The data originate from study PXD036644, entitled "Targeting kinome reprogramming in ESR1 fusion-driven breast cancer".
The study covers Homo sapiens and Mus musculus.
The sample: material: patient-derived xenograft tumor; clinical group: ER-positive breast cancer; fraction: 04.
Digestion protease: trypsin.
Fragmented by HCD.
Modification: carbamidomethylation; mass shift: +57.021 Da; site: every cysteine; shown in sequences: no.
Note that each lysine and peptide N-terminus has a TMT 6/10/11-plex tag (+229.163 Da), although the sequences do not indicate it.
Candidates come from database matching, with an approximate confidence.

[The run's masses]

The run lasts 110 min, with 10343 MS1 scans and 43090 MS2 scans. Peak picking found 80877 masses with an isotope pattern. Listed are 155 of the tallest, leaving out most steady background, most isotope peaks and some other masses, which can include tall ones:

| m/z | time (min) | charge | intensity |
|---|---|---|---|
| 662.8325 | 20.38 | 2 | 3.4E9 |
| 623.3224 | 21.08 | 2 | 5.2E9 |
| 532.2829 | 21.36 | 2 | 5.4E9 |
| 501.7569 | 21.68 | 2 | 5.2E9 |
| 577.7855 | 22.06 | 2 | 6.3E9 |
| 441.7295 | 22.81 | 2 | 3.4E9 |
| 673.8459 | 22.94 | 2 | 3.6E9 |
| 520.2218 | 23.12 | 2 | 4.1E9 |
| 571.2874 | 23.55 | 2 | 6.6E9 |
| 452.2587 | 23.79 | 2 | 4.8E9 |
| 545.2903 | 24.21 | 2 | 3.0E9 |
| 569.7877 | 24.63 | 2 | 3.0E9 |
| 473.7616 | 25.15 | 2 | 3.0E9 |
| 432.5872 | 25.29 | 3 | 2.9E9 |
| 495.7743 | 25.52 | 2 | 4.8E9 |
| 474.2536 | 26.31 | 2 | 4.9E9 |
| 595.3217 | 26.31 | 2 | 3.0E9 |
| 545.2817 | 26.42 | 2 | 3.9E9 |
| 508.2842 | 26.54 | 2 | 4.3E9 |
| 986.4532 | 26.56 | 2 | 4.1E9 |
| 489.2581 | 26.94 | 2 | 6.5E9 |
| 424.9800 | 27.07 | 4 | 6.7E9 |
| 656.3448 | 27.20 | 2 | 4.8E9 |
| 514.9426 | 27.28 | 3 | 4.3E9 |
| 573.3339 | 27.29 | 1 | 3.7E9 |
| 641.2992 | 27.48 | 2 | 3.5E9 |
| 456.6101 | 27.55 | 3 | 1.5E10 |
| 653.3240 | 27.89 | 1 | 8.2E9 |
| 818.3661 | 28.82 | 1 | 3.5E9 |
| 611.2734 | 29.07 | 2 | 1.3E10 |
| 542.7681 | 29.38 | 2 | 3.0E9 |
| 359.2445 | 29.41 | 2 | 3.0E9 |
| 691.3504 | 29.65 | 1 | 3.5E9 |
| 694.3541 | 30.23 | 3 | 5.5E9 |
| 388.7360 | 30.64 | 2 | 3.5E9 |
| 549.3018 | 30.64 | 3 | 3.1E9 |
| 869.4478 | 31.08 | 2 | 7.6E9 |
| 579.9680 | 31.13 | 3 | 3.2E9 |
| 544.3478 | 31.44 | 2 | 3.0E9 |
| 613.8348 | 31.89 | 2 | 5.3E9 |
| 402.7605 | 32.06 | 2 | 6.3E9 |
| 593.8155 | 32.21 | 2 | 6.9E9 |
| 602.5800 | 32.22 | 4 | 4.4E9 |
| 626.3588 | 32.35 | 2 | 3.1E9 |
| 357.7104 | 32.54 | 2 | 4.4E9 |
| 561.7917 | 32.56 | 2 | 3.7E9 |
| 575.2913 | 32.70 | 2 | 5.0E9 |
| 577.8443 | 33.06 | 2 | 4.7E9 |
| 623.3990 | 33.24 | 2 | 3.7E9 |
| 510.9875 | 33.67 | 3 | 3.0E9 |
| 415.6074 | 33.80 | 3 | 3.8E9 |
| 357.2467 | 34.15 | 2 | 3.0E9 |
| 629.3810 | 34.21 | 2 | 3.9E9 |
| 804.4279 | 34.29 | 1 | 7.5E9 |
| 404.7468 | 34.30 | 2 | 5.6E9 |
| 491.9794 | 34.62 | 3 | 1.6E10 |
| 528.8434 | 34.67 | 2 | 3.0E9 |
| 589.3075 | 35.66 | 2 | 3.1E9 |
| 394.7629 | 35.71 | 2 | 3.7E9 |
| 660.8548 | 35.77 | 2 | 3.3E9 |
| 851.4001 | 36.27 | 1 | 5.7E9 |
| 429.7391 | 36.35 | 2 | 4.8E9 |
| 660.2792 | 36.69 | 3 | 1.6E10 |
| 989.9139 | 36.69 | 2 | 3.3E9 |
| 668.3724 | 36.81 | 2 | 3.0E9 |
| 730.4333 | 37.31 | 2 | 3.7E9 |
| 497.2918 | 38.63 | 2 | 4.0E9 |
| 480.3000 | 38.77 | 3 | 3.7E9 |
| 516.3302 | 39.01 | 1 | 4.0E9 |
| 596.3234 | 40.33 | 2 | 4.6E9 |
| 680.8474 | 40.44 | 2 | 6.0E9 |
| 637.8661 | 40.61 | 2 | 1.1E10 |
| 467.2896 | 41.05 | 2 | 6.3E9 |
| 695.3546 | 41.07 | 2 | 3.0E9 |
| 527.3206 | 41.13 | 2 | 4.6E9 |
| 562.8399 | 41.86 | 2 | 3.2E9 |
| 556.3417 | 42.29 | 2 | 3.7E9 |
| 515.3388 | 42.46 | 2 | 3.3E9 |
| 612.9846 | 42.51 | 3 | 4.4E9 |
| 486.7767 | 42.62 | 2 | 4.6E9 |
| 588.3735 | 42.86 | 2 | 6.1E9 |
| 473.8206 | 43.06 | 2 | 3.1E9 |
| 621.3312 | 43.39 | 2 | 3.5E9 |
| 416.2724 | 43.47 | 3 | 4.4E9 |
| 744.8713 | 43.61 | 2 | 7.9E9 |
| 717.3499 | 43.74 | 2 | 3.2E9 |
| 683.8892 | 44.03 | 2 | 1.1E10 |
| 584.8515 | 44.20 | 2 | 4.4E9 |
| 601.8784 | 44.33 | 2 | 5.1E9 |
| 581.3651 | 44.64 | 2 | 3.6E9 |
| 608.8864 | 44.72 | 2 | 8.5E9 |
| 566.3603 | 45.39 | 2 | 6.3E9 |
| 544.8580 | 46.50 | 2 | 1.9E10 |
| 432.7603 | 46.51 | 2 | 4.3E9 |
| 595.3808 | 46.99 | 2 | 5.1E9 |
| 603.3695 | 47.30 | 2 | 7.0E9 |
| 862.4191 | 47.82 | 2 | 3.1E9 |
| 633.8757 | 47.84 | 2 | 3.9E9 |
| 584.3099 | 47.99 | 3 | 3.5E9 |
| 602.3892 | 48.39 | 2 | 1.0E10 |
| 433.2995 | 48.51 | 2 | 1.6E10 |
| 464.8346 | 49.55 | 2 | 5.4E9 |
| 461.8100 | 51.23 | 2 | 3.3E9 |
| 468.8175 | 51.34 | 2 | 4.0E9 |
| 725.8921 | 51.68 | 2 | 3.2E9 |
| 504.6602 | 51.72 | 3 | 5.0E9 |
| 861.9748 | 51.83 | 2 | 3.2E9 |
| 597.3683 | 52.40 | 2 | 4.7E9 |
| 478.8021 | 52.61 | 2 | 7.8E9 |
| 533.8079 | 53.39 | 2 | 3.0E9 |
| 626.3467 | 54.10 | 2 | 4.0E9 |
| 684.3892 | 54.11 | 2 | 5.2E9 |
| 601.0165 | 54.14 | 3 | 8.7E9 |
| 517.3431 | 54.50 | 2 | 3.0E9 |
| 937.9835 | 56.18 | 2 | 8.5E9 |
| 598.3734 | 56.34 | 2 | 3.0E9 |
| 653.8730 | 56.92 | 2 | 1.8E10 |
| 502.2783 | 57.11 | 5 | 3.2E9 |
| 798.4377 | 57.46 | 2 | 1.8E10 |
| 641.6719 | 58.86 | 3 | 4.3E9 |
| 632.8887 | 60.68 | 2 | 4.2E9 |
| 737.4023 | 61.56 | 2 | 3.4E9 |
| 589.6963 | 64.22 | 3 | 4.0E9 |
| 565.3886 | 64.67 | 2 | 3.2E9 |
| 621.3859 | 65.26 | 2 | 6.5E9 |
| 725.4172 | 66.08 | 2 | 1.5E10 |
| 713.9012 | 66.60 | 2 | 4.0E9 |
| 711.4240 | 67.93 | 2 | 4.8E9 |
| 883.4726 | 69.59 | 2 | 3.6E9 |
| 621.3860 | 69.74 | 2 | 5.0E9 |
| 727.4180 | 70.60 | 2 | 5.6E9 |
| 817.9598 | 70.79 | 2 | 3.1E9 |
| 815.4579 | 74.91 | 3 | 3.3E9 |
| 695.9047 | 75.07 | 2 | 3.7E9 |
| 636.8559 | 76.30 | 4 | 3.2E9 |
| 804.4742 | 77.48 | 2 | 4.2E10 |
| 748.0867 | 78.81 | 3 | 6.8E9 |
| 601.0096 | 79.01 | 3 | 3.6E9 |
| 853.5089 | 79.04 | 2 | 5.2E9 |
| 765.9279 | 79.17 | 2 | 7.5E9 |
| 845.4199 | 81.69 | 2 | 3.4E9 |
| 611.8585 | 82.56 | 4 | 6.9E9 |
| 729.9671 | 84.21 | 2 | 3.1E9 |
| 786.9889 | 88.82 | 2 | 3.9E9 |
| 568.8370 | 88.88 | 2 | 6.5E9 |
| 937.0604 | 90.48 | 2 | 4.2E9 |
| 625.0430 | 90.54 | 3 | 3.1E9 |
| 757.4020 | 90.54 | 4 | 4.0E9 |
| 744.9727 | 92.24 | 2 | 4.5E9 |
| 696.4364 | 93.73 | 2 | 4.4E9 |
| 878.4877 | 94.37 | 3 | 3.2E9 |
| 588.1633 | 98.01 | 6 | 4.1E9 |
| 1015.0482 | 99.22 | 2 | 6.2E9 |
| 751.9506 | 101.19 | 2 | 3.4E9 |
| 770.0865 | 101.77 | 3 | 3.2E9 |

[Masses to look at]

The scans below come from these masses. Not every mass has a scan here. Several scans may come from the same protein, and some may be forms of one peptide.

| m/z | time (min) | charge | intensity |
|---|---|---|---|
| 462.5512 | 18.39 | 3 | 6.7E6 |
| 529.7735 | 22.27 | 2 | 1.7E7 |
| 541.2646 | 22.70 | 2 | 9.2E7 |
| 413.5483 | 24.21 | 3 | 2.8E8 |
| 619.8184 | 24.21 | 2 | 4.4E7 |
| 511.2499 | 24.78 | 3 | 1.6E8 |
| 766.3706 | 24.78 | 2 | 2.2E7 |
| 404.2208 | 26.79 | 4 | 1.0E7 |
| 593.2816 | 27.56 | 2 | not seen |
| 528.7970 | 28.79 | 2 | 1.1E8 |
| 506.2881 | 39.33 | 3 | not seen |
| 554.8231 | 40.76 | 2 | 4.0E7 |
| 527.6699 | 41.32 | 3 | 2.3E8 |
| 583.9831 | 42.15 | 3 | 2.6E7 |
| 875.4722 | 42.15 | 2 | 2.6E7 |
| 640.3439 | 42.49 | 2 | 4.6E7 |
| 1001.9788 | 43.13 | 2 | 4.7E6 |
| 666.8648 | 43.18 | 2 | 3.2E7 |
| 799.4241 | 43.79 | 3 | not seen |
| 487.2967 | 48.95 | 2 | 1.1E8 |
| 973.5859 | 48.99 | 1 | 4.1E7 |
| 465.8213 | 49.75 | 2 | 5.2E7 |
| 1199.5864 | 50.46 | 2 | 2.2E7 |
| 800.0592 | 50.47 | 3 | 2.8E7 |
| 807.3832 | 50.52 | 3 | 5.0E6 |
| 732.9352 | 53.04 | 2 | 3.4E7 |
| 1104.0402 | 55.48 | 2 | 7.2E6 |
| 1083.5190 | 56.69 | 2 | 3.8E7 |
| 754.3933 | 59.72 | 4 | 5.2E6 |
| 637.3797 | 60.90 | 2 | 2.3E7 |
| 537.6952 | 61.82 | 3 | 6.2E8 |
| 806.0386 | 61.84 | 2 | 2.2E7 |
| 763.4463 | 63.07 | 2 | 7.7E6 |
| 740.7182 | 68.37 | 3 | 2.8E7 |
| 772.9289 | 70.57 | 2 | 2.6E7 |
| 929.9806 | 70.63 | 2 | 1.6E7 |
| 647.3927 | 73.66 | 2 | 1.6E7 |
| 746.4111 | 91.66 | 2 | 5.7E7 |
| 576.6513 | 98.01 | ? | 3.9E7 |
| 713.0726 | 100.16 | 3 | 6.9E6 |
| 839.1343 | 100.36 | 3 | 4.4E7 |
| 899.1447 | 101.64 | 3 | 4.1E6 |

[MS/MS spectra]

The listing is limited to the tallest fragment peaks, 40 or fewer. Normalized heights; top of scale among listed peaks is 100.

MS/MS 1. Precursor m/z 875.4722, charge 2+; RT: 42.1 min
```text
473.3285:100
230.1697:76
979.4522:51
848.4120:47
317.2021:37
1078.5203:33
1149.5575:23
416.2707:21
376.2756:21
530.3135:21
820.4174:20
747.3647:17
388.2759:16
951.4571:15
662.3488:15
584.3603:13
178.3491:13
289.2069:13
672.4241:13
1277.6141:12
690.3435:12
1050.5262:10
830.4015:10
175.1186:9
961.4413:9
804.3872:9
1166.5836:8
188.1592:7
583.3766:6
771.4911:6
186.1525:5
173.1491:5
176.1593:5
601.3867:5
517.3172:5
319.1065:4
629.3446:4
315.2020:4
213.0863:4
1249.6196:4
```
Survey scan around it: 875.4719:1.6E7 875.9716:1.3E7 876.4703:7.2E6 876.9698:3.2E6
Sequences that fit:
* SVNCGTMVAQPK | near certain, 99%
Protein: Septin (Septin7, E9Q1G8, Mus musculus)
Annotated peaks:
* 376.28 = y1
* 473.33 = y2
* 601.39 = y3
* 672.42 = y4
* 771.49 = y5
* 317.20 = b1
* 416.27 = b2
* 530.31 = b3
* 690.34 = b4
* 747.36 = b5
* 848.41 = b6
* 979.45 = b7
* 1078.52 = b8
* 1149.56 = b9
* 1277.61 = b10
* 583.38 = y3-H2O
* 584.36 = y3-NH3
* 830.40 = b6-H2O
* 961.44 = b7-H2O
* 289.21 = a1
* 388.28 = a2
* 662.35 = a4
* 820.42 = a6
* 951.46 = a7
* 1050.53 = a8
* 1249.62 = a10
* 319.11 = internal CGT
* 230.17 = whole tag

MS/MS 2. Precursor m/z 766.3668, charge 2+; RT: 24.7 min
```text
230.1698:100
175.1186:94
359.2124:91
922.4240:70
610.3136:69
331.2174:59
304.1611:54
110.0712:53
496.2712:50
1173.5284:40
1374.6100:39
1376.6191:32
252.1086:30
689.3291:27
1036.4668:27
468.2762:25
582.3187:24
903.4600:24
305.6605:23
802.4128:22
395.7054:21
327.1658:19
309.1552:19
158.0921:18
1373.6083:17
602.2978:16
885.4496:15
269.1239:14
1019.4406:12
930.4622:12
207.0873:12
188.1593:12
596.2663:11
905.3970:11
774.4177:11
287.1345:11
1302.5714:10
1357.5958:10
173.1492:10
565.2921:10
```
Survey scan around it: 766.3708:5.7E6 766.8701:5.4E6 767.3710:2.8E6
Sequences that fit:
* EHNPTQYEER | near certain, 99%
Protein: Integrin-linked kinase-associated serine/threonine phosphatase 2C (ILKAP, Q9H0C8, Homo sapiens)
Annotated peaks:
* 175.12 = y1
* 304.16 = y2
* 596.27 = y4
* 922.42 = y7
* 1036.47 = y8
* 1173.53 = y9
* 359.21 = b1
* 496.27 = b2
* 610.31 = b3
* 158.09 = y1-NH3
* 287.13 = y2-NH3
* 905.40 = y7-NH3
* 1019.44 = y8-NH3
* 395.71 = b5-H2O++
* 331.22 = a1
* 468.28 = a2
* 582.32 = a3
* 252.11 = internal HN
* 309.16 = internal PTQ-H2O
* 327.17 = internal PTQ
* 110.07 = Imm-H
* 230.17 = whole tag

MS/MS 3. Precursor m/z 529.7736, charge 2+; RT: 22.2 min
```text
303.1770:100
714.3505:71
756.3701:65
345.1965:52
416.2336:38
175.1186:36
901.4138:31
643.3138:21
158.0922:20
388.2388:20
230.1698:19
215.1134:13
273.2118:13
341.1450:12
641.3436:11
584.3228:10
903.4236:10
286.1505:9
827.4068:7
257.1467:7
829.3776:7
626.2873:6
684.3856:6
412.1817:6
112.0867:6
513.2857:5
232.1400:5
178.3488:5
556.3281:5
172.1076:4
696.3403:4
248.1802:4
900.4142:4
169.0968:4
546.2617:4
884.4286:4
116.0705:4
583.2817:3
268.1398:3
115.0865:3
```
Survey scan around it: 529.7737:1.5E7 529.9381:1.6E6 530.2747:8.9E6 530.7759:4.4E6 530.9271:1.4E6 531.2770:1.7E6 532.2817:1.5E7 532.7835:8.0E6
Sequences that fit:
* DAPAGDAGR | near certain, 99%
Protein: Endonuclease 8-like 2 (NEIL2, Q969S2, Homo sapiens)
Annotated peaks:
* 175.12 = y1
* 232.14 = y2
* 303.18 = y3
* 546.26 = y6
* 643.31 = y7
* 714.35 = y8
* 345.20 = b1
* 416.23 = b2
* 513.29 = b3
* 584.32 = b4
* 641.34 = b5
* 756.37 = b6
* 827.41 = b7
* 884.43 = b8
* 158.09 = y1-NH3
* 215.11 = y2-NH3
* 286.15 = y3-NH3
* 626.29 = y7-NH3
* 696.34 = y8-H2O
* 388.24 = a2
* 556.33 = a4
* 169.10 = internal AP
* 341.15 = internal PAGD
* 412.18 = internal PAGDA
* 112.09 = Imm-R-NH3
* 230.17 = whole tag

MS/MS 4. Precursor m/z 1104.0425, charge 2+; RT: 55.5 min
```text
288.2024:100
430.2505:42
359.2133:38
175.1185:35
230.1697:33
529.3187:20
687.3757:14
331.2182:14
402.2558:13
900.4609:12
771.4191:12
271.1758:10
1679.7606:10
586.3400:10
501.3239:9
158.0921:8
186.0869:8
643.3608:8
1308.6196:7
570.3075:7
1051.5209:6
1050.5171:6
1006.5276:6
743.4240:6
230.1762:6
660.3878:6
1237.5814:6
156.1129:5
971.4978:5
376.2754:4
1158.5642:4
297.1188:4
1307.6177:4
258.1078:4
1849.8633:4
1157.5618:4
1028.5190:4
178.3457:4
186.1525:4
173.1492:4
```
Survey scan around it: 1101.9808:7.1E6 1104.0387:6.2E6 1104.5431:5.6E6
Sequences that fit:
* EAVGGQEAGESFEGQVDLR | near certain, 99%
Protein: Apolipoprotein B receptor (APOBR, Q0VD83, Homo sapiens)
Annotated peaks:
* 175.12 = y1
* 288.20 = y2
* 687.38 = y6
* 1050.52 = y9
* 1307.62 = y12
* 359.21 = b1
* 430.25 = b2
* 529.32 = b3
* 586.34 = b4
* 643.36 = b5
* 771.42 = b6
* 900.46 = b7
* 971.50 = b8
* 1028.52 = b9
* 1157.56 = b10
* 158.09 = y1-NH3
* 271.18 = y2-NH3
* 331.22 = a1
* 402.26 = a2
* 501.32 = a3
* 743.42 = a6
* 186.09 = internal GQ
* 258.11 = internal QE
* 230.17 = whole tag
* 1051.52 = y9 isotope
* 1158.56 = b10 isotope

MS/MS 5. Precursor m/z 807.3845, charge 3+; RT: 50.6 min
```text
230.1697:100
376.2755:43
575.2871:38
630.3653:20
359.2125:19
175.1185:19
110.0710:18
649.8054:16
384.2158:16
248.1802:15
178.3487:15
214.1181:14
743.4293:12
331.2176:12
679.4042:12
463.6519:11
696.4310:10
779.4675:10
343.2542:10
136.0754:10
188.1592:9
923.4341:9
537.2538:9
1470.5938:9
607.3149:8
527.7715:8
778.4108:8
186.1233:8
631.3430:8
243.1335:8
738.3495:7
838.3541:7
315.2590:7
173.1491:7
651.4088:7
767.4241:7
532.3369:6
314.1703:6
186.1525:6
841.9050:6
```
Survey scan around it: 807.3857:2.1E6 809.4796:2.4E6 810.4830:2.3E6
Sequences that fit:
* ETDYPAGEDLSESGQVDK, carrying a sodium ion in place of a proton (+21.982 Da) at an undetermined site | toss-up, 40%
Protein: C-Jun-amino-terminal kinase-interacting protein 4 (SPAG9, O60271, Homo sapiens), if the peptide is right
Annotated peaks:
* 376.28 = y1
* 607.31 = y9++
* 841.91 = y14++
* 923.43 = y15++
* 359.21 = b1
* 575.29 = b3
* 738.35 = b4
* 331.22 = a1
* 136.08 = Imm-Y
* 230.17 = whole tag

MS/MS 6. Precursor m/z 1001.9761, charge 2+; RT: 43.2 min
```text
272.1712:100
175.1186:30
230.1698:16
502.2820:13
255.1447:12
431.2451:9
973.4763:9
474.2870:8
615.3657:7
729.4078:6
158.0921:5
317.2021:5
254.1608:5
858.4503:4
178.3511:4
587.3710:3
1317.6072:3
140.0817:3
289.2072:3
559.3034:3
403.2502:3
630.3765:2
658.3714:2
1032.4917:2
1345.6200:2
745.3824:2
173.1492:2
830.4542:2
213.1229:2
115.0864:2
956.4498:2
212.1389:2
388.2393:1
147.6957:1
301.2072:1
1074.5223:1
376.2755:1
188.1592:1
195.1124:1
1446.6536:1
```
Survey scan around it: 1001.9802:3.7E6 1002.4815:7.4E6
Sequences that fit:
* SNALNEDTQDELGDPR | near certain, 99%
Protein: Alpha-2-macroglobulin receptor-associated protein (Lrpap1, P55302, Mus musculus)
Annotated peaks:
* 175.12 = y1
* 272.17 = y2
* 317.20 = b1
* 431.25 = b2
* 502.28 = b3
* 615.37 = b4
* 729.41 = b5
* 858.45 = b6
* 973.48 = b7
* 1074.52 = b8
* 1317.61 = b10
* 1446.65 = b11
* 158.09 = y1-NH3
* 254.16 = y2-H2O
* 255.14 = y2-NH3
* 956.45 = b7-NH3
* 289.21 = a1
* 403.25 = a2
* 474.29 = a3
* 587.37 = a4
* 830.45 = a6
* 230.17 = whole tag

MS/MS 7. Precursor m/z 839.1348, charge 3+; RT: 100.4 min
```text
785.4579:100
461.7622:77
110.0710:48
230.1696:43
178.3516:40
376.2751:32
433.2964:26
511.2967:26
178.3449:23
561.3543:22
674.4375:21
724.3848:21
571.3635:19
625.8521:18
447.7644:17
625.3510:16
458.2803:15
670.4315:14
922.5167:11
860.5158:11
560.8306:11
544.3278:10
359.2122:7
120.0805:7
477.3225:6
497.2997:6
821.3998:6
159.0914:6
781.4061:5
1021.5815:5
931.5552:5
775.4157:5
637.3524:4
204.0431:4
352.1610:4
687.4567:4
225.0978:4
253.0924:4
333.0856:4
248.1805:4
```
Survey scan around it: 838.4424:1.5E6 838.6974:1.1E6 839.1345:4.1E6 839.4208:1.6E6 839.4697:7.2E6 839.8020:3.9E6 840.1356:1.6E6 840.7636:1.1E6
Sequences that fit:
* EVLVDHVVEFSTAWLQGK | near certain, 99%
Protein: Endonuclease 8-like 2 (NEIL2, Q969S2, Homo sapiens)
Annotated peaks:
* 376.28 = y1
* 433.30 = y2
* 561.35 = y3
* 674.44 = y4
* 860.52 = y5
* 931.56 = y6
* 359.21 = b1
* 458.28 = b2
* 571.36 = b3
* 670.43 = b4
* 785.46 = b5
* 922.52 = b6
* 461.76 = b6++
* 1021.58 = b7
* 511.30 = b7++
* 560.83 = b8++
* 625.35 = b9++
* 544.33 = y3-NH3
* 225.10 = internal DH-CO
* 253.09 = internal DH
* 352.16 = internal VDH
* 110.07 = Imm-H
* 120.08 = Imm-F
* 159.09 = Imm-W
* 230.17 = whole tag
* 625.85 = b9++ isotope

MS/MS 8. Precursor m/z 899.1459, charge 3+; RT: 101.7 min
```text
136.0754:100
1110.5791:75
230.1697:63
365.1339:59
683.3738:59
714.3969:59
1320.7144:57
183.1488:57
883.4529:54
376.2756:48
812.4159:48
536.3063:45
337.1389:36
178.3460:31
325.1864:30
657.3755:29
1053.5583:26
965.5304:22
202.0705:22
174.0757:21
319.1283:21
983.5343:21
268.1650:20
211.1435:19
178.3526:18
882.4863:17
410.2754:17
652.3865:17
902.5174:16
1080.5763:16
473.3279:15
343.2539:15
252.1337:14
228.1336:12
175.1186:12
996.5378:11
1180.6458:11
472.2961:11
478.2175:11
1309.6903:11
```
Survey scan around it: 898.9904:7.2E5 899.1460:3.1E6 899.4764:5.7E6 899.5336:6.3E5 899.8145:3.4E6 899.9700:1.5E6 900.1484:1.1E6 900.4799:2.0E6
Sequences that fit:
* LEGQGPATLYQEVDEAIHQLVR | very likely, 90%
Protein: Rho guanine nucleotide exchange factor 40 (ARHGEF40, Q8TER5, Homo sapiens)
Annotated peaks:
* 175.12 = y1
* 652.39 = y5
* 1080.58 = y9
* 343.25 = b1
* 472.30 = b2
* 657.38 = b4
* 714.40 = b5
* 882.49 = b7
* 983.53 = b8
* 965.53 = b8-H2O
* 136.08 = Imm-Y
* 230.17 = whole tag

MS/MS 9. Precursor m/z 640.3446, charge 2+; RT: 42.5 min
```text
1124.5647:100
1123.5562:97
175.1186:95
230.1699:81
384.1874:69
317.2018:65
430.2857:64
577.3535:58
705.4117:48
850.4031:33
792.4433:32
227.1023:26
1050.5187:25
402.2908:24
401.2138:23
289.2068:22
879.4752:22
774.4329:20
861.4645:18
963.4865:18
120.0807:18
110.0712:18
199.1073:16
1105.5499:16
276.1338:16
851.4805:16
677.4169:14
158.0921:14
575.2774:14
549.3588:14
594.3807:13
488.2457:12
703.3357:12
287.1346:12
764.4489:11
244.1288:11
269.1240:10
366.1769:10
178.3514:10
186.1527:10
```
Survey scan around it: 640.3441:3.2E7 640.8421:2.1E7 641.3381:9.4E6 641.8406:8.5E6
Sequences that fit:
* SIFQSSPER | toss-up, 50%
* SLFQSSPER | toss-up, 50%
Leucine and isoleucine cannot be told apart here.
Protein: Melanoma-associated antigen C1 (MAGEC1, O60732, Homo sapiens)
Annotated peaks for the first candidate:
* 175.12 = y1
* 401.21 = y3
* 488.25 = y4
* 575.28 = y5
* 703.34 = y6
* 850.40 = y7
* 963.49 = y8
* 317.20 = b1
* 430.29 = b2
* 577.35 = b3
* 705.41 = b4
* 792.44 = b5
* 879.48 = b6
* 158.09 = y1-NH3
* 287.13 = y2-NH3
* 384.19 = y3-NH3
* 774.43 = b5-H2O
* 861.46 = b6-H2O
* 289.21 = a1
* 402.29 = a2
* 549.36 = a3
* 677.42 = a4
* 764.45 = a5
* 851.48 = a6
* 199.11 = internal PE-CO
* 227.10 = internal PE
* 276.13 = internal FQ
* 120.08 = Imm-F
* 230.17 = whole tag

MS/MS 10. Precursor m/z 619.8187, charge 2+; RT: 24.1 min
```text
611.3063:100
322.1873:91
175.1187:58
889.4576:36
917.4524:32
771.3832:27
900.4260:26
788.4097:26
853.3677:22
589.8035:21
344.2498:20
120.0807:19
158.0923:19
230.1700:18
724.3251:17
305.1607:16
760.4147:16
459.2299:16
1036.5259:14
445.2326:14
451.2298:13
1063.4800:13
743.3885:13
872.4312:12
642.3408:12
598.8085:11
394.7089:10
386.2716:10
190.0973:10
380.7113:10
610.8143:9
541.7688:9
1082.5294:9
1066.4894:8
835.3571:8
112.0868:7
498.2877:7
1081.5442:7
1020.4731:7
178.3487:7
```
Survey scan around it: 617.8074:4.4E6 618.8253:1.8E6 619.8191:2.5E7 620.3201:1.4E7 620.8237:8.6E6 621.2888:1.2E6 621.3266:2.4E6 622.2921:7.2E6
Sequences that fit:
* RESGEEFR | near certain, 99%
Protein: Alpha-2-macroglobulin receptor-associated protein (Lrpap1, P55302, Mus musculus)
Annotated peaks:
* 175.12 = y1
* 322.19 = y2
* 451.23 = y3
* 724.33 = y6
* 853.37 = y7
* 386.27 = b1
* 788.41 = b5
* 394.71 = b5++
* 917.45 = b6
* 459.23 = b6++
* 158.09 = y1-NH3
* 305.16 = y2-NH3
* 835.36 = y7-H2O
* 498.29 = b2-NH3
* 642.34 = b4-NH3
* 771.38 = b5-NH3
* 900.43 = b6-NH3
* 760.41 = a5
* 889.46 = a6
* 610.81 = parent-H2O++
* 611.31 = parent-NH3++
* 112.09 = Imm-R-NH3
* 120.08 = Imm-F
* 230.17 = whole tag

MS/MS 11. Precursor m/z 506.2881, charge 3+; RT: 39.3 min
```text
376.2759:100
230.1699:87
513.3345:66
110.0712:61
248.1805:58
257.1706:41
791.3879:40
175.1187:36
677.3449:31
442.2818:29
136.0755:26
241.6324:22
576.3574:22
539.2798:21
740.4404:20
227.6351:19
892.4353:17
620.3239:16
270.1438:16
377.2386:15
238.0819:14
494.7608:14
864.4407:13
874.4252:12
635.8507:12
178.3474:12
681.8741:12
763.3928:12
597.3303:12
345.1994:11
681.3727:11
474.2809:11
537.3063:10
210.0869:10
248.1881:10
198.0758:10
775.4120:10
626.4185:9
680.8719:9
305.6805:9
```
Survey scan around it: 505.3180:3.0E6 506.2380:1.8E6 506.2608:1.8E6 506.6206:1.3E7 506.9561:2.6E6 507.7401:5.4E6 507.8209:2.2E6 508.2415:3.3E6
Sequences that fit:
* NNRYPNLQLR | very likely, 90%
Protein: Pumilio homolog 1 (PUM1, Q14671, Homo sapiens)
Annotated peaks:
* 175.12 = y1
* 740.44 = y6
* 494.76 = b6++
* 597.33 = b3-NH3
* 136.08 = Imm-Y
* 230.17 = whole tag

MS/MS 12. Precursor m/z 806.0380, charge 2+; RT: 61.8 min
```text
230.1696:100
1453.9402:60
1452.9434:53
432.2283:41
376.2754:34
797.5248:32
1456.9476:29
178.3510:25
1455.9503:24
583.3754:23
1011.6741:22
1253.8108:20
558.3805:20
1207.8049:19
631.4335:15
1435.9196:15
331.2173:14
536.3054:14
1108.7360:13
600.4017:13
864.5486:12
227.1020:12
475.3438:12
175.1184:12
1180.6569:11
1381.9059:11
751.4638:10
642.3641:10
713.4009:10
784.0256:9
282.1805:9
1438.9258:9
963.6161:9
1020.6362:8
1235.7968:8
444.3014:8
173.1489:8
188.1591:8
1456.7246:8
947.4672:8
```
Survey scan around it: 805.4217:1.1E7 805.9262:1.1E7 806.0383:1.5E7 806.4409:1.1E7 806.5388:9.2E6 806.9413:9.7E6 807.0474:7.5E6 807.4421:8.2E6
Sequences that fit:
* TLRPALVGVVK | near certain, 99%
Protein: GrpE protein homolog 1, mitochondrial (GRPEL1, Q9HAV7, Homo sapiens)
Annotated peaks:
* 376.28 = y1
* 475.34 = y2
* 631.43 = y4
* 1011.67 = y8
* 331.22 = b1
* 444.30 = b2
* 600.40 = b3
* 1235.80 = b10
* 583.38 = b3-NH3
* 751.46 = b5-NH3
* 864.55 = b6-NH3
* 963.62 = b7-NH3
* 1020.64 = b8-NH3
* 1207.80 = a10
* 797.52 = parent-NH3++
* 282.18 = internal PAL
* 230.17 = whole tag

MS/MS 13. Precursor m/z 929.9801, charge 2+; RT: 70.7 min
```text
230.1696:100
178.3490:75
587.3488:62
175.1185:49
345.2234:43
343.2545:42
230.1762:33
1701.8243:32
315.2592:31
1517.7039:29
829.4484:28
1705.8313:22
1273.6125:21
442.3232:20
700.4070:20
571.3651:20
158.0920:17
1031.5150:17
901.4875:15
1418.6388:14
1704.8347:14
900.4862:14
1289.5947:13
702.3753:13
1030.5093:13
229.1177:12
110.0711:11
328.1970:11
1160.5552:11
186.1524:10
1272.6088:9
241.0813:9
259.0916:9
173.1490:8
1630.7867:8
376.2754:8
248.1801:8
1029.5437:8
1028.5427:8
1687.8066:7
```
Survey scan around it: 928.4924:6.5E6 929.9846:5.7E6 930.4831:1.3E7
Sequences that fit:
* IVEEEAQEDLEGLR | near certain, 99%
Protein: Apolipoprotein B receptor (APOBR, Q0VD83, Homo sapiens)
Annotated peaks:
* 175.12 = y1
* 345.22 = y3
* 587.35 = y5
* 702.38 = y6
* 1030.51 = y9
* 343.25 = b1
* 442.32 = b2
* 571.37 = b3
* 700.41 = b4
* 829.45 = b5
* 900.49 = b6
* 1028.54 = b7
* 1272.61 = b9
* 158.09 = y1-NH3
* 328.20 = y3-NH3
* 315.26 = a1
* 229.12 = internal VE
* 241.08 = internal EE-H2O
* 259.09 = internal EE
* 230.17 = whole tag
* 901.49 = b6 isotope
* 1029.54 = b7 isotope

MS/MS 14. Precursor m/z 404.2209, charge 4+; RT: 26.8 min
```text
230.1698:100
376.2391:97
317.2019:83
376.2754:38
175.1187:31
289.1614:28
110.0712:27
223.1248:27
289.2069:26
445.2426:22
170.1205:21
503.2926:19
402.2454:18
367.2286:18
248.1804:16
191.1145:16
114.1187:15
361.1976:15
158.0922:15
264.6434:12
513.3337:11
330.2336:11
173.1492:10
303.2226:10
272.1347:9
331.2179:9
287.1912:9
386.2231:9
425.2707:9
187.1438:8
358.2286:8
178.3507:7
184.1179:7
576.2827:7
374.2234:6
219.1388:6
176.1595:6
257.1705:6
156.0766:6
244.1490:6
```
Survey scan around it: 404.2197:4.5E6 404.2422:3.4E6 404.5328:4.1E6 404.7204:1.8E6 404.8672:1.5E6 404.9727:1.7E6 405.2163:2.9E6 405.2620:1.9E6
Sequences that fit:
* HM(ox)CSVLQHK | very likely, 90%
Protein: Leucine-rich repeat flightless-interacting protein 2 (LRRFIP2, Q9Y608, Homo sapiens)
Annotated peaks:
* 376.28 = y1
* 513.33 = y2
* 257.17 = y2++
* 367.23 = b1
* 184.12 = b1++
* 110.07 = Imm-H
* 230.17 = whole tag

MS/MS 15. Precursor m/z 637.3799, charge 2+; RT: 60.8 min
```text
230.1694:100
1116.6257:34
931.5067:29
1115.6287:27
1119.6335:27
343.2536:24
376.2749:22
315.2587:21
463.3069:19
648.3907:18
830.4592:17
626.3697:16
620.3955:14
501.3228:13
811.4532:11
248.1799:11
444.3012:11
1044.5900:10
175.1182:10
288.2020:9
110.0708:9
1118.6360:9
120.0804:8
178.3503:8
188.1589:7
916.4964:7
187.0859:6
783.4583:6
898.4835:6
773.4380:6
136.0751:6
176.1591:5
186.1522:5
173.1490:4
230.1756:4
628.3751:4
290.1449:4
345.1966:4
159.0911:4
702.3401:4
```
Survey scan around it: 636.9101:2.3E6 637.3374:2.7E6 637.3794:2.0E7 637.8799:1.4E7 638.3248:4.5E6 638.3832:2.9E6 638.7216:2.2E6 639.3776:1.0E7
Sequences that fit:
* LTGFYSK | near certain, 99%
Protein: NADH-ubiquinone oxidoreductase chain 5 (MT-ND5, P03915, Homo sapiens) (or a close relative)
Annotated peaks:
* 376.27 = y1
* 463.31 = y2
* 626.37 = y3
* 773.44 = y4
* 830.46 = y5
* 931.51 = y6
* 343.25 = b1
* 444.30 = b2
* 501.32 = b3
* 648.39 = b4
* 811.45 = b5
* 898.48 = b6
* 315.26 = a1
* 620.40 = a4
* 783.46 = a5
* 628.38 = parent-H2O++
* 120.08 = Imm-F
* 136.08 = Imm-Y
* 230.17 = whole tag

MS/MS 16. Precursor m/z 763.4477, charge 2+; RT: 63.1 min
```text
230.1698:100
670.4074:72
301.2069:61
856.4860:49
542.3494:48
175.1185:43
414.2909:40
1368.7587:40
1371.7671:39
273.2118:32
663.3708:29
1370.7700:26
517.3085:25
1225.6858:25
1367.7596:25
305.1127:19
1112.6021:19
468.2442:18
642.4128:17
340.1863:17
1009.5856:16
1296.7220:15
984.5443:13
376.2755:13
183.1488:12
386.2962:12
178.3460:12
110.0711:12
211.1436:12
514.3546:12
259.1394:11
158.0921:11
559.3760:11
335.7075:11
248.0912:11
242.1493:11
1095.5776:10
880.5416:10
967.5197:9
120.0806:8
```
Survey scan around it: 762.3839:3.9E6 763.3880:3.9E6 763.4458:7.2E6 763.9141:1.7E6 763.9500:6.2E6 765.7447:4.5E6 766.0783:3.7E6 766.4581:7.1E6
Sequences that fit:
* ALQQPLEQLTR | near certain, 99%
Protein: Rho guanine nucleotide exchange factor 40 (ARHGEF40, Q8TER5, Homo sapiens)
Annotated peaks:
* 175.12 = y1
* 517.31 = y4
* 856.49 = y7
* 984.54 = y8
* 1112.60 = y9
* 1225.69 = y10
* 301.21 = b1
* 414.29 = b2
* 542.35 = b3
* 670.41 = b4
* 880.54 = b6
* 1009.59 = b7
* 158.09 = y1-NH3
* 259.14 = y2-NH3
* 967.52 = y8-NH3
* 1095.58 = y9-NH3
* 273.21 = a1
* 386.30 = a2
* 514.35 = a3
* 642.41 = a4
* 183.15 = internal PL-CO
* 211.14 = internal PL
* 242.15 = internal LQ
* 340.19 = internal PLE
* 468.24 = internal QPLE
* 230.17 = whole tag

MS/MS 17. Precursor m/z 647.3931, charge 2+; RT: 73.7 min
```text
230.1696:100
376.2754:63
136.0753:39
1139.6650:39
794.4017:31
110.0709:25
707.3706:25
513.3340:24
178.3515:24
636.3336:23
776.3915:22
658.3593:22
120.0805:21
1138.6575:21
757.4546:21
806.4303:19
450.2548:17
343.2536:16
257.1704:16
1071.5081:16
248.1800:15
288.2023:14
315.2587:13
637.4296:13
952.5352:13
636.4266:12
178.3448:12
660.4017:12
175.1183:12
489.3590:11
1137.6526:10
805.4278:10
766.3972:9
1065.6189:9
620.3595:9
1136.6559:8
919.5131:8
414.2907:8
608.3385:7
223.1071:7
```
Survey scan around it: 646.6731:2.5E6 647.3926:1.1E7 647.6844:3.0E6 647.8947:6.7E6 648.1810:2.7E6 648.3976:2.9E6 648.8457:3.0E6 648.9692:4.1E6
Sequences that fit:
* DVVDFLK | toss-up, 60%
* TPETFLK | long shot, 20%
Different peptides fit this precursor.
Protein: UL16-binding protein 1 (ULBP1, Q9BZM6, Homo sapiens), if the peptide is right
Annotated peaks for the first candidate:
* 376.28 = y1
* 489.36 = y2
* 636.43 = y3
* 658.36 = b4
* 805.43 = b5
* 120.08 = Imm-F
* 230.17 = whole tag

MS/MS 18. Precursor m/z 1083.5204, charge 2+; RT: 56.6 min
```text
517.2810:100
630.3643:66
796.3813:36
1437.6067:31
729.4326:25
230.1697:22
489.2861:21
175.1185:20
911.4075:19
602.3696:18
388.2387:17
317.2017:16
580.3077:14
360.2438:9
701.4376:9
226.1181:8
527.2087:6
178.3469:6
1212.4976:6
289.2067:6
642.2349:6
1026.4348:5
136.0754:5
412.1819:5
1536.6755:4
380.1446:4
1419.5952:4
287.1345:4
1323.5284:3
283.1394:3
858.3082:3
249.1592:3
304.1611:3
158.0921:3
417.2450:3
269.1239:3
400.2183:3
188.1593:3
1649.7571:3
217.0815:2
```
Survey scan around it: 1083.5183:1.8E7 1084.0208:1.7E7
Sequences that fit:
* SAELVPQGEDDSEYLER | near certain, 99%
Protein: Endonuclease 8-like 2 (NEIL2, Q969S2, Homo sapiens)
Annotated peaks:
* 175.12 = y1
* 304.16 = y2
* 417.25 = y3
* 580.31 = y4
* 796.38 = y6
* 911.41 = y7
* 1026.43 = y8
* 1212.50 = y10
* 1437.61 = y12
* 1536.68 = y13
* 1649.76 = y14
* 317.20 = b1
* 388.24 = b2
* 517.28 = b3
* 630.36 = b4
* 729.43 = b5
* 158.09 = y1-NH3
* 287.13 = y2-NH3
* 400.22 = y3-NH3
* 1323.53 = y11-NH3
* 1419.60 = y12-H2O
* 289.21 = a1
* 360.24 = a2
* 489.29 = a3
* 602.37 = a4
* 701.44 = a5
* 217.08 = internal SE
* 226.12 = internal PQ
* 283.14 = internal PQG
* 380.14 = internal SEY
* 412.18 = internal PQGE
* 527.21 = internal PQGED
* 642.23 = internal PQGEDD
* 136.08 = Imm-Y
* 230.17 = whole tag

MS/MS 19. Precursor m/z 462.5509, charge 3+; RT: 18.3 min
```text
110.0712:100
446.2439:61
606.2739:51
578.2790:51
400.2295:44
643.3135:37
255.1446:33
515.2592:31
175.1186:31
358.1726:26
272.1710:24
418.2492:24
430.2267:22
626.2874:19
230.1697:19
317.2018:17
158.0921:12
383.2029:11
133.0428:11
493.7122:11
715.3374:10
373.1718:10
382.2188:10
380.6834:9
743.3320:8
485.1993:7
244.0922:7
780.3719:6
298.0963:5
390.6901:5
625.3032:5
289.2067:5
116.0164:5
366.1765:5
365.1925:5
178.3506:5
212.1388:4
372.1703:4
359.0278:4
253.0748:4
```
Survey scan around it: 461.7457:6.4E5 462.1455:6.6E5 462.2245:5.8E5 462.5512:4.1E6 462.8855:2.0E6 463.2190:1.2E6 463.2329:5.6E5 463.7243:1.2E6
Sequences that fit:
* SECHQDQPR | near certain, 99%
Protein: Bridge-like lipid transfer protein family member 3B (BLTP3B, A0JNW5, Homo sapiens)
Annotated peaks:
* 175.12 = y1
* 272.17 = y2
* 400.23 = y3
* 515.26 = y4
* 643.31 = y5
* 780.37 = y6
* 390.69 = y6++
* 317.20 = b1
* 446.24 = b2
* 606.27 = b3
* 743.33 = b4
* 372.17 = b4++
* 493.71 = b6++
* 158.09 = y1-NH3
* 255.14 = y2-NH3
* 382.22 = y3-H2O
* 383.20 = y3-NH3
* 625.30 = y5-H2O
* 626.29 = y5-NH3
* 485.20 = b6-NH3++
* 289.21 = a1
* 418.25 = a2
* 578.28 = a3
* 715.34 = a4
* 244.09 = internal QD
* 298.10 = internal CH
* 110.07 = Imm-H
* 133.04 = Imm-C(cam)
* 230.17 = whole tag

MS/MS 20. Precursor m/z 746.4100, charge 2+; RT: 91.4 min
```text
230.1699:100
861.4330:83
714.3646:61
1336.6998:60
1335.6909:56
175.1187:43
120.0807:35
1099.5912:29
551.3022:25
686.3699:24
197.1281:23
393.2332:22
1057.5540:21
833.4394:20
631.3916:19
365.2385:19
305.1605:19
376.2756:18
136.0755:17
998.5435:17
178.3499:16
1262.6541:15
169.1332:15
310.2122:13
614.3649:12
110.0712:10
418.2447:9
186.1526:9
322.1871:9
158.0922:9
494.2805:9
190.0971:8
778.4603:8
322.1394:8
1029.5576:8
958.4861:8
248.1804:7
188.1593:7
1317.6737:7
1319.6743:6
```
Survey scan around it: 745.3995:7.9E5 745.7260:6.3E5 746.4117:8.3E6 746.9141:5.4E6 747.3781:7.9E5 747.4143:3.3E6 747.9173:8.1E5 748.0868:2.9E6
Sequences that fit:
* YTGYFPVIFR | near certain, 99%
Protein: Melanoma-associated antigen C1 (MAGEC1, O60732, Homo sapiens)
Annotated peaks:
* 175.12 = y1
* 322.19 = y2
* 631.39 = y5
* 778.46 = y6
* 998.54 = y8
* 1099.59 = y9
* 393.23 = b1
* 494.28 = b2
* 551.30 = b3
* 714.36 = b4
* 861.43 = b5
* 958.49 = b6
* 1057.55 = b7
* 158.09 = y1-NH3
* 305.16 = y2-NH3
* 418.24 = y3-NH3
* 614.36 = y5-NH3
* 365.24 = a1
* 686.37 = a4
* 833.44 = a5
* 1029.56 = a7
* 169.13 = internal PV-CO
* 197.13 = internal PV
* 310.21 = internal PVI
* 322.14 = internal TGY
* 120.08 = Imm-F
* 136.08 = Imm-Y
* 230.17 = whole tag

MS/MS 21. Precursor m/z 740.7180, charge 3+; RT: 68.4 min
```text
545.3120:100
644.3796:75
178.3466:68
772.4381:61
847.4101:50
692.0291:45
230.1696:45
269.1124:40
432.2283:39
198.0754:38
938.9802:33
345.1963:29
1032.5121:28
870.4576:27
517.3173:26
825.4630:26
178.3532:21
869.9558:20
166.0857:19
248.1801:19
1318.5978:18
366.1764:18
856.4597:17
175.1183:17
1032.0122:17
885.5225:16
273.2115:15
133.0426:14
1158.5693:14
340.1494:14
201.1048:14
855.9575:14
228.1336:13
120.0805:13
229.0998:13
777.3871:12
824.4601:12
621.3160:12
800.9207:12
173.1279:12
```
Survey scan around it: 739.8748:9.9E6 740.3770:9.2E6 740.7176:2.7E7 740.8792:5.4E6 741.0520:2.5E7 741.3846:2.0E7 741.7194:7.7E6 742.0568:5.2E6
Sequences that fit:
* DSIVQLCTARPERPMAF | near certain, 99%
Protein: cAMP-dependent protein kinase type I-alpha regulatory subunit (PRKAR1A, P10644, Homo sapiens)
Annotated peaks:
* 166.09 = y1
* 621.32 = y5
* 847.41 = y7
* 345.20 = b1
* 432.23 = b2
* 545.31 = b3
* 644.38 = b4
* 772.44 = b5
* 885.52 = b6
* 1158.57 = y10-NH3
* 1318.60 = y11-NH3
* 869.96 = b13-NH3++
* 517.32 = a3
* 201.10 = internal PM-CO
* 228.13 = internal VQ
* 229.10 = internal PM
* 120.08 = Imm-F
* 133.04 = Imm-C(cam)
* 230.17 = whole tag
* 870.46 = b13-NH3++ isotope

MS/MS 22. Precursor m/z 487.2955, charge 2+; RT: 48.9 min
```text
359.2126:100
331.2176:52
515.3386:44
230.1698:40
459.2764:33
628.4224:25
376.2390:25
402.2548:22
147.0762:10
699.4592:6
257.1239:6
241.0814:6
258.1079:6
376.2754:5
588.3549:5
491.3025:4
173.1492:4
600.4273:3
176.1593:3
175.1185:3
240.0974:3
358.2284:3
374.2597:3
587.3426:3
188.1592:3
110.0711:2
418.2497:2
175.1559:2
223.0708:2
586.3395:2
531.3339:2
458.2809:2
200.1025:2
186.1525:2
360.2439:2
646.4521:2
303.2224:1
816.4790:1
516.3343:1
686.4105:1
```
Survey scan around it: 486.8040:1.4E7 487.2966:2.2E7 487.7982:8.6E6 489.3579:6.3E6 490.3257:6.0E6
Sequences that fit:
* TALLAQQ | near certain, 98%
Protein: Leucine-rich repeat flightless-interacting protein 2 (LRRFIP2, Q9Y608, Homo sapiens)
Annotated peaks:
* 147.08 = y1
* 331.22 = b1
* 402.25 = b2
* 515.34 = b3
* 628.42 = b4
* 699.46 = b5
* 257.12 = y2-H2O
* 258.11 = y2-NH3
* 303.22 = a1
* 374.26 = a2
* 600.43 = a4
* 230.17 = whole tag

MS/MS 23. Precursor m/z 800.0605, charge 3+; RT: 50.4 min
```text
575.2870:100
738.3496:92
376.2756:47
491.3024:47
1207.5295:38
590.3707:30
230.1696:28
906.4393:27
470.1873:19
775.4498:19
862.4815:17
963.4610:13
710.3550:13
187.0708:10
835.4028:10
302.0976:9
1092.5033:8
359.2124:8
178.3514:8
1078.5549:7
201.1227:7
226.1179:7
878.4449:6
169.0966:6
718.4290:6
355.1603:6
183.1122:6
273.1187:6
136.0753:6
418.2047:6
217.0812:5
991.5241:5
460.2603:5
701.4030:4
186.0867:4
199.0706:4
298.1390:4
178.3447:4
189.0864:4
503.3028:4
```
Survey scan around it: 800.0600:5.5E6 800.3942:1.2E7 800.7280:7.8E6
Sequences that fit:
* ETDYPAGEDLSESGQVDK | near certain, 99%
Protein: C-Jun-amino-terminal kinase-interacting protein 4 (SPAG9, O60271, Homo sapiens)
Annotated peaks:
* 376.28 = y1
* 491.30 = y2
* 590.37 = y3
* 718.43 = y4
* 775.45 = y5
* 862.48 = y6
* 991.52 = y7
* 1078.55 = y8
* 359.21 = b1
* 460.26 = b2
* 575.29 = b3
* 738.35 = b4
* 835.40 = b5
* 906.44 = b6
* 963.46 = b7
* 1092.50 = b8
* 1207.53 = b9
* 701.40 = y4-NH3
* 710.36 = a4
* 878.44 = a6
* 169.10 = internal PA
* 183.11 = internal LS-H2O
* 186.09 = internal GQ
* 187.07 = internal GE
* 189.09 = internal TD-CO
* 199.07 = internal TD-H2O
* 201.12 = internal LS
* 217.08 = internal TD
* 226.12 = internal PAG
* 273.12 = internal SGQ
* 302.10 = internal GED
* 355.16 = internal PAGE
* 470.19 = internal PAGED
* 136.08 = Imm-Y
* 230.17 = whole tag

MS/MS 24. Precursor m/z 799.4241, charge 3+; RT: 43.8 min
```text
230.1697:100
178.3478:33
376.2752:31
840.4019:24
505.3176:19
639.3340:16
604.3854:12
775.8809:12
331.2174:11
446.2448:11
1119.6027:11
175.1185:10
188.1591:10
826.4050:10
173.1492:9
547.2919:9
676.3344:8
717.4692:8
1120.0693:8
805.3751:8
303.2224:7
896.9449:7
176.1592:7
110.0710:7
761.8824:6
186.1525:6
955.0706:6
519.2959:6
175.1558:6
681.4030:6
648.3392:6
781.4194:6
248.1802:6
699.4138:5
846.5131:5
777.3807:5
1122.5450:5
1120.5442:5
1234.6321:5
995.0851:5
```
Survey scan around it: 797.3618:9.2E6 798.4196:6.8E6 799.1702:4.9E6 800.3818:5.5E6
Sequences that fit:
* TSEEEKN(deam)GSEELVEK | near certain, 99%
Protein: Integrin-linked kinase-associated serine/threonine phosphatase 2C (ILKAP, Q9H0C8, Homo sapiens)
Annotated peaks:
* 376.28 = y1
* 505.32 = y2
* 604.39 = y3
* 717.47 = y4
* 846.51 = y5
* 1119.60 = y8
* 1234.63 = y9
* 331.22 = b1
* 547.29 = b3
* 676.33 = b4
* 805.38 = b5
* 639.33 = b7++
* 775.88 = b10++
* 840.40 = b11++
* 896.94 = b12++
* 303.22 = a1
* 519.30 = a3
* 648.34 = a4
* 777.38 = a5
* 230.17 = whole tag

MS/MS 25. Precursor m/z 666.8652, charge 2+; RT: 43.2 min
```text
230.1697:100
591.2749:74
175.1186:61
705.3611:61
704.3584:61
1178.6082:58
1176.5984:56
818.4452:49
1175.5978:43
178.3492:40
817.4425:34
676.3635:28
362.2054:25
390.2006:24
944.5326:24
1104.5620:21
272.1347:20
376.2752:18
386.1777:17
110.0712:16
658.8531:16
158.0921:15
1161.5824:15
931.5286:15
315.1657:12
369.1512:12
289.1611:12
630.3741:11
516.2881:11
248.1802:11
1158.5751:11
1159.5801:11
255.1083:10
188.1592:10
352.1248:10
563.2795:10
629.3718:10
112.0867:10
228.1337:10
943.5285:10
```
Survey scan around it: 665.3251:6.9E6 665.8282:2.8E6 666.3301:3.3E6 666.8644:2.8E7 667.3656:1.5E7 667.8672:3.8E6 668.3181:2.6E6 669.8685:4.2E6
Sequences that fit:
* CSNILLNNR | near certain, 99%
Protein: Cyclin-dependent kinase 13 (CDK13, Q14004, Homo sapiens)
Annotated peaks:
* 175.12 = y1
* 289.16 = y2
* 516.29 = y4
* 629.37 = y5
* 943.53 = y8
* 390.20 = b1
* 591.27 = b3
* 704.36 = b4
* 817.44 = b5
* 158.09 = y1-NH3
* 272.13 = y2-NH3
* 386.18 = y3-NH3
* 362.21 = a1
* 563.28 = a3
* 676.36 = a4
* 315.17 = internal SNI
* 112.09 = Imm-R-NH3
* 230.17 = whole tag

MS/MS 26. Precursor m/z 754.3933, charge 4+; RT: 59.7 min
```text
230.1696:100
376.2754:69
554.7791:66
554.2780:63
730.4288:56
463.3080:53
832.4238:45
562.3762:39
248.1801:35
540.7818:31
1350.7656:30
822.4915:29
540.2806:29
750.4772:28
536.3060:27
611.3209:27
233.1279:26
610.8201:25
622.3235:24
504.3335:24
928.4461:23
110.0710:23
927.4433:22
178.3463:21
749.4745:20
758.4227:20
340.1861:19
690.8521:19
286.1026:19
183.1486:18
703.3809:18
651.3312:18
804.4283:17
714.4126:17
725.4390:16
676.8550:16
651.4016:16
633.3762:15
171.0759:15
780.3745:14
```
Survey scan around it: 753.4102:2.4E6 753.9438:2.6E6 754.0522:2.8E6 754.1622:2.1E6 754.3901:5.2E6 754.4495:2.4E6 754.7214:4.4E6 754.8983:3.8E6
Sequences that fit:
* LYHAHTYQHLQDVDIEPYVSK | very likely, 90%
Protein: C-Jun-amino-terminal kinase-interacting protein 4 (SPAG9, O60271, Homo sapiens)
Annotated peaks:
* 376.28 = y1
* 463.31 = y2
* 562.38 = y3
* 725.44 = y4
* 822.49 = y5
* 714.41 = b4
* 622.32 = b8++
* 690.85 = b9++
* 340.19 = internal IEP
* 110.07 = Imm-H
* 230.17 = whole tag

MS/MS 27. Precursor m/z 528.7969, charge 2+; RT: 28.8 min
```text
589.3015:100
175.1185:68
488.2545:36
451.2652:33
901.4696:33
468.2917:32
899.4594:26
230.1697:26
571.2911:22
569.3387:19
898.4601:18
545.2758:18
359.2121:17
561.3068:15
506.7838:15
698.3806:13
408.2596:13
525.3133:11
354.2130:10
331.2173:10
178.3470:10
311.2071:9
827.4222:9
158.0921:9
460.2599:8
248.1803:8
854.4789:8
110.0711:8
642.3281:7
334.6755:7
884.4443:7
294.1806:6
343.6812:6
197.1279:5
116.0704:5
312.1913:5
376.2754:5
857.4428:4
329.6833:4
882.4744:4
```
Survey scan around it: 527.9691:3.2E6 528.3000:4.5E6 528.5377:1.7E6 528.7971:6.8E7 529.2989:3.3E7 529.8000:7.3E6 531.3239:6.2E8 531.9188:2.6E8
Sequences that fit:
* EETPPVR | very likely, 95%
Protein: Bridge-like lipid transfer protein family member 3B (BLTP3B, A0JNW5, Homo sapiens)
Annotated peaks:
* 175.12 = y1
* 468.29 = y4
* 569.34 = y5
* 698.38 = y6
* 359.21 = b1
* 488.25 = b2
* 589.30 = b3
* 882.47 = b6
* 158.09 = y1-NH3
* 354.21 = y3-NH3
* 451.27 = y4-NH3
* 571.29 = b3-H2O
* 331.22 = a1
* 460.26 = a2
* 561.31 = a3
* 854.48 = a6
* 197.13 = internal PV
* 294.18 = internal PPV
* 230.17 = whole tag

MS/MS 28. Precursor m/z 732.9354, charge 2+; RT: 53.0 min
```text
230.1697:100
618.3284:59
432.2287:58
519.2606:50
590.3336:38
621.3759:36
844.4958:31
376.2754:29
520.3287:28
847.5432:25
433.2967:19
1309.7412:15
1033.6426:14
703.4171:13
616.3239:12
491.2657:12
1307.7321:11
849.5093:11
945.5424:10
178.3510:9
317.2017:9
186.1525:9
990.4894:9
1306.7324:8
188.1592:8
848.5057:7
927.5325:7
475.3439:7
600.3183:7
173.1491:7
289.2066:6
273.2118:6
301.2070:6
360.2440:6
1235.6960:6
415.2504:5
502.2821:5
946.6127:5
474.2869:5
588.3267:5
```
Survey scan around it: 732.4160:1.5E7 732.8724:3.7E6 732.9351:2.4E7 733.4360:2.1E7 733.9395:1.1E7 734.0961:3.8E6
Sequences that fit:
* SDSVLLTSGK | near certain, 99%
Protein: Bridge-like lipid transfer protein family member 3B (BLTP3B, A0JNW5, Homo sapiens)
Annotated peaks:
* 376.28 = y1
* 433.30 = y2
* 520.33 = y3
* 621.38 = y4
* 847.54 = y6
* 946.61 = y7
* 1033.64 = y8
* 317.20 = b1
* 432.23 = b2
* 519.26 = b3
* 618.33 = b4
* 844.50 = b6
* 945.54 = b7
* 600.32 = b4-H2O
* 927.53 = b7-H2O
* 289.21 = a1
* 491.27 = a3
* 590.33 = a4
* 230.17 = whole tag

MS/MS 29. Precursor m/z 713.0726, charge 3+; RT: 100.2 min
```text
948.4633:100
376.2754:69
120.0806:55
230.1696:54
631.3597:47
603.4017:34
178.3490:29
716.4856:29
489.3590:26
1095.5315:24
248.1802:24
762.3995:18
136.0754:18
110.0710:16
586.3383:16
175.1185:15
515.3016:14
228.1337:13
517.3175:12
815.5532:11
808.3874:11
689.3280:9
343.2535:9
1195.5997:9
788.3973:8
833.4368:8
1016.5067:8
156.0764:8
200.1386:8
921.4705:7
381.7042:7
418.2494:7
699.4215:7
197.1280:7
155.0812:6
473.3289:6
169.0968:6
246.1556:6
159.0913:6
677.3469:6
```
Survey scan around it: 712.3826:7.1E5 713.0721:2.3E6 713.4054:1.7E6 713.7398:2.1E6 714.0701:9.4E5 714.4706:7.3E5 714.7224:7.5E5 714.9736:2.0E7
Sequences that fit:
* TSVNMADFVQVLNIK | near certain, 99%
Protein: Cyclin-dependent kinase 13 (CDK13, Q14004, Homo sapiens)
Annotated peaks:
* 376.28 = y1
* 489.36 = y2
* 603.40 = y3
* 716.49 = y4
* 815.55 = y5
* 418.25 = b2
* 517.32 = b3
* 631.36 = b4
* 762.40 = b5
* 833.44 = b6
* 948.46 = b7
* 1095.53 = b8
* 200.14 = internal VQ-CO
* 228.13 = internal VQ
* 120.08 = Imm-F
* 230.17 = whole tag

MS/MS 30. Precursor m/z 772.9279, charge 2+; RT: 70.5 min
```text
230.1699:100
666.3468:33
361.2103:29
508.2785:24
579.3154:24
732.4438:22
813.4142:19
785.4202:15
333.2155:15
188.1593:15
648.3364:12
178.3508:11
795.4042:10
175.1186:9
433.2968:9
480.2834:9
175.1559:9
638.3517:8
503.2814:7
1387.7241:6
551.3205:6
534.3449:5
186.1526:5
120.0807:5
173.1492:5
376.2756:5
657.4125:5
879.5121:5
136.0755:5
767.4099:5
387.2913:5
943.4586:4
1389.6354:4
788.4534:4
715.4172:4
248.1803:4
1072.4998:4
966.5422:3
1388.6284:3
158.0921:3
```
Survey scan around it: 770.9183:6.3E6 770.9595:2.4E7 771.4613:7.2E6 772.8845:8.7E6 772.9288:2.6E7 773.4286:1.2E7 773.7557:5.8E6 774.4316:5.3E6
Sequences that fit: no reliable match

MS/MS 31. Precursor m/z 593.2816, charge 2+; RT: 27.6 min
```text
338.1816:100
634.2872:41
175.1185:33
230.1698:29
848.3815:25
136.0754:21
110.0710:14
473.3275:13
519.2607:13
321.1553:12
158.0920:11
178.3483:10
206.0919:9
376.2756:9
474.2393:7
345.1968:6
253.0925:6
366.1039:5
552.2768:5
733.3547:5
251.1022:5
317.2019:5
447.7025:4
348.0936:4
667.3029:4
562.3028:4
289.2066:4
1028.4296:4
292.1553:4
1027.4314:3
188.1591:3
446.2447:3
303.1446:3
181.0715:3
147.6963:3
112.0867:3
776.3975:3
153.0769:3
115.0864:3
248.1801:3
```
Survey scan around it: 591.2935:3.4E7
Sequences that fit:
* SSDDVDYR | near certain, 99%
Protein: DmX-like protein 2 (DMXL2, Q8TDJ6, Homo sapiens)
Annotated peaks:
* 175.12 = y1
* 338.18 = y2
* 552.28 = y4
* 667.30 = y5
* 317.20 = b1
* 519.26 = b3
* 634.29 = b4
* 733.35 = b5
* 848.38 = b6
* 158.09 = y1-NH3
* 321.16 = y2-NH3
* 289.21 = a1
* 112.09 = Imm-R-NH3
* 136.08 = Imm-Y
* 230.17 = whole tag

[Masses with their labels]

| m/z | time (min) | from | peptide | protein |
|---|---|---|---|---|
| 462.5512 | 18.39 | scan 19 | SECHQDQPR | BLTP3B |
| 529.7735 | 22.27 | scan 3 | DAPAGDAGR | NEIL2 |
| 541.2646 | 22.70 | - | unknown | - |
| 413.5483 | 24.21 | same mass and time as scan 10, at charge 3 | RESGEEFR | Lrpap1 |
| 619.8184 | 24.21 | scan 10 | RESGEEFR | Lrpap1 |
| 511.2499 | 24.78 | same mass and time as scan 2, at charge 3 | EHNPTQYEER | ILKAP |
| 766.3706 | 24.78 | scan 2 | EHNPTQYEER | ILKAP |
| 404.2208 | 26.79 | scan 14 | HM(ox)CSVLQHK | LRRFIP2 |
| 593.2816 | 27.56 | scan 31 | SSDDVDYR | DMXL2 |
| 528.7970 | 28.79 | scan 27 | EETPPVR | BLTP3B |
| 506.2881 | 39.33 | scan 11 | NNRYPNLQLR | PUM1 |
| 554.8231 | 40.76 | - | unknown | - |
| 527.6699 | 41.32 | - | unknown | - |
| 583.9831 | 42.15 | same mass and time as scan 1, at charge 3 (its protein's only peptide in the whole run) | SVNCGTMVAQPK | Septin7 (rests on one peptide) |
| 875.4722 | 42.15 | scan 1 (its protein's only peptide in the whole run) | SVNCGTMVAQPK | Septin7 (rests on one peptide) |
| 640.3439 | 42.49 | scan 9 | SIFQSSPER (I or L uncertain) | MAGEC1 |
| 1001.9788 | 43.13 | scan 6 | SNALNEDTQDELGDPR | Lrpap1 |
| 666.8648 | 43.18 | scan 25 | CSNILLNNR | CDK13 |
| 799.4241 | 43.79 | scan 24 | TSEEEKN(deam)GSEELVEK | ILKAP |
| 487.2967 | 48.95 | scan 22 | TALLAQQ | LRRFIP2 |
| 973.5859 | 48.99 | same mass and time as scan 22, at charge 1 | TALLAQQ | LRRFIP2 |
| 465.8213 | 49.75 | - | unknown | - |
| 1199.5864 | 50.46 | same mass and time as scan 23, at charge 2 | ETDYPAGEDLSESGQVDK | SPAG9 |
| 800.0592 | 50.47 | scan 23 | ETDYPAGEDLSESGQVDK | SPAG9 |
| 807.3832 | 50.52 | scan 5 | ETDYPAGEDLSESGQVDK, carrying a sodium ion in place of a proton (+21.982 Da) at an undetermined site (only a guess) | SPAG9, if the peptide is right |
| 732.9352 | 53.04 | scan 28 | SDSVLLTSGK | BLTP3B |
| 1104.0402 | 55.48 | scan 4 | EAVGGQEAGESFEGQVDLR | APOBR |
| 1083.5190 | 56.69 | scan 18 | SAELVPQGEDDSEYLER | NEIL2 |
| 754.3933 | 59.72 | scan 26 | LYHAHTYQHLQDVDIEPYVSK | SPAG9 |
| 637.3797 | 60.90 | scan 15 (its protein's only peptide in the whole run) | LTGFYSK | MT-ND5 (or a close relative) (rests on one peptide) |
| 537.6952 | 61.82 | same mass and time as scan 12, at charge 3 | TLRPALVGVVK | GRPEL1 |
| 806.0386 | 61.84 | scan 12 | TLRPALVGVVK | GRPEL1 |
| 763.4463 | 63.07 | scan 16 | ALQQPLEQLTR | ARHGEF40 |
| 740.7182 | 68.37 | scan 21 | DSIVQLCTARPERPMAF | PRKAR1A |
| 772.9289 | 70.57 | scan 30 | unknown | - |
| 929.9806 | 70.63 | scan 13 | IVEEEAQEDLEGLR | APOBR |
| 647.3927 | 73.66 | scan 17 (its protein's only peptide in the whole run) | DVVDFLK (uncertain) | ULBP1, if the peptide is right (rests on one peptide) |
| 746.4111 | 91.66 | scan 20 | YTGYFPVIFR | MAGEC1 |
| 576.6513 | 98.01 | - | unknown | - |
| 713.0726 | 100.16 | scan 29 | TSVNMADFVQVLNIK | CDK13 |
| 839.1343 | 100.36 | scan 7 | EVLVDHVVEFSTAWLQGK | NEIL2 |
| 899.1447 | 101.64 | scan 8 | LEGQGPATLYQEVDEAIHQLVR | ARHGEF40 |

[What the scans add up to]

- Scans 2 and 24: 2 peptides of Integrin-linked kinase-associated serine/threonine phosphatase 2C (ILKAP, Q9H0C8, Homo sapiens). These scans cover residues 81-95 and 259-268 of its 392 residues.
- Scans 3, 7 and 18: 3 peptides of Endonuclease 8-like 2 (NEIL2, Q969S2, Homo sapiens). These scans cover residues 104-129 and 258-275 of its 332 residues.
- Scans 4 and 13: 2 peptides of Apolipoprotein B receptor (APOBR, Q0VD83, Homo sapiens). These scans cover residues 58-71 and 448-466 of its 1097 residues.
- Scans 6 and 10: 2 peptides of Alpha-2-macroglobulin receptor-associated protein (Lrpap1, P55302, Mus musculus). These scans cover residues 51-58 and 138-153 of its 360 residues.
- Scans 8 and 16: 2 peptides of Rho guanine nucleotide exchange factor 40 (ARHGEF40, Q8TER5, Homo sapiens). These scans cover residues 750-771 and 1203-1213 of its 1519 residues.
- Scans 9 and 20: 2 peptides of Melanoma-associated antigen C1 (MAGEC1, O60732, Homo sapiens). These scans cover residues 212-220 and 942-951 of its 1142 residues.
- Scans 14 and 22: 2 peptides of Leucine-rich repeat flightless-interacting protein 2 (LRRFIP2, Q9Y608, Homo sapiens). These scans cover residues 433-441 and 715-721 of its 721 residues.
- Scans 19, 27 and 28: 3 peptides of Bridge-like lipid transfer protein family member 3B (BLTP3B, A0JNW5, Homo sapiens). These scans cover residues 590-598, 1068-1074 and 1377-1386 of its 1464 residues.
- Scans 23 and 26: 2 peptides of C-Jun-amino-terminal kinase-interacting protein 4 (SPAG9, O60271, Homo sapiens). These scans cover residues 803-820 and 1114-1134 of its 1321 residues. Scan 5 may belong here too.
- Scans 25 and 29: 2 peptides of Cyclin-dependent kinase 13 (CDK13, Q14004, Homo sapiens). These scans cover residues 840-848 and 1103-1117 of its 1512 residues.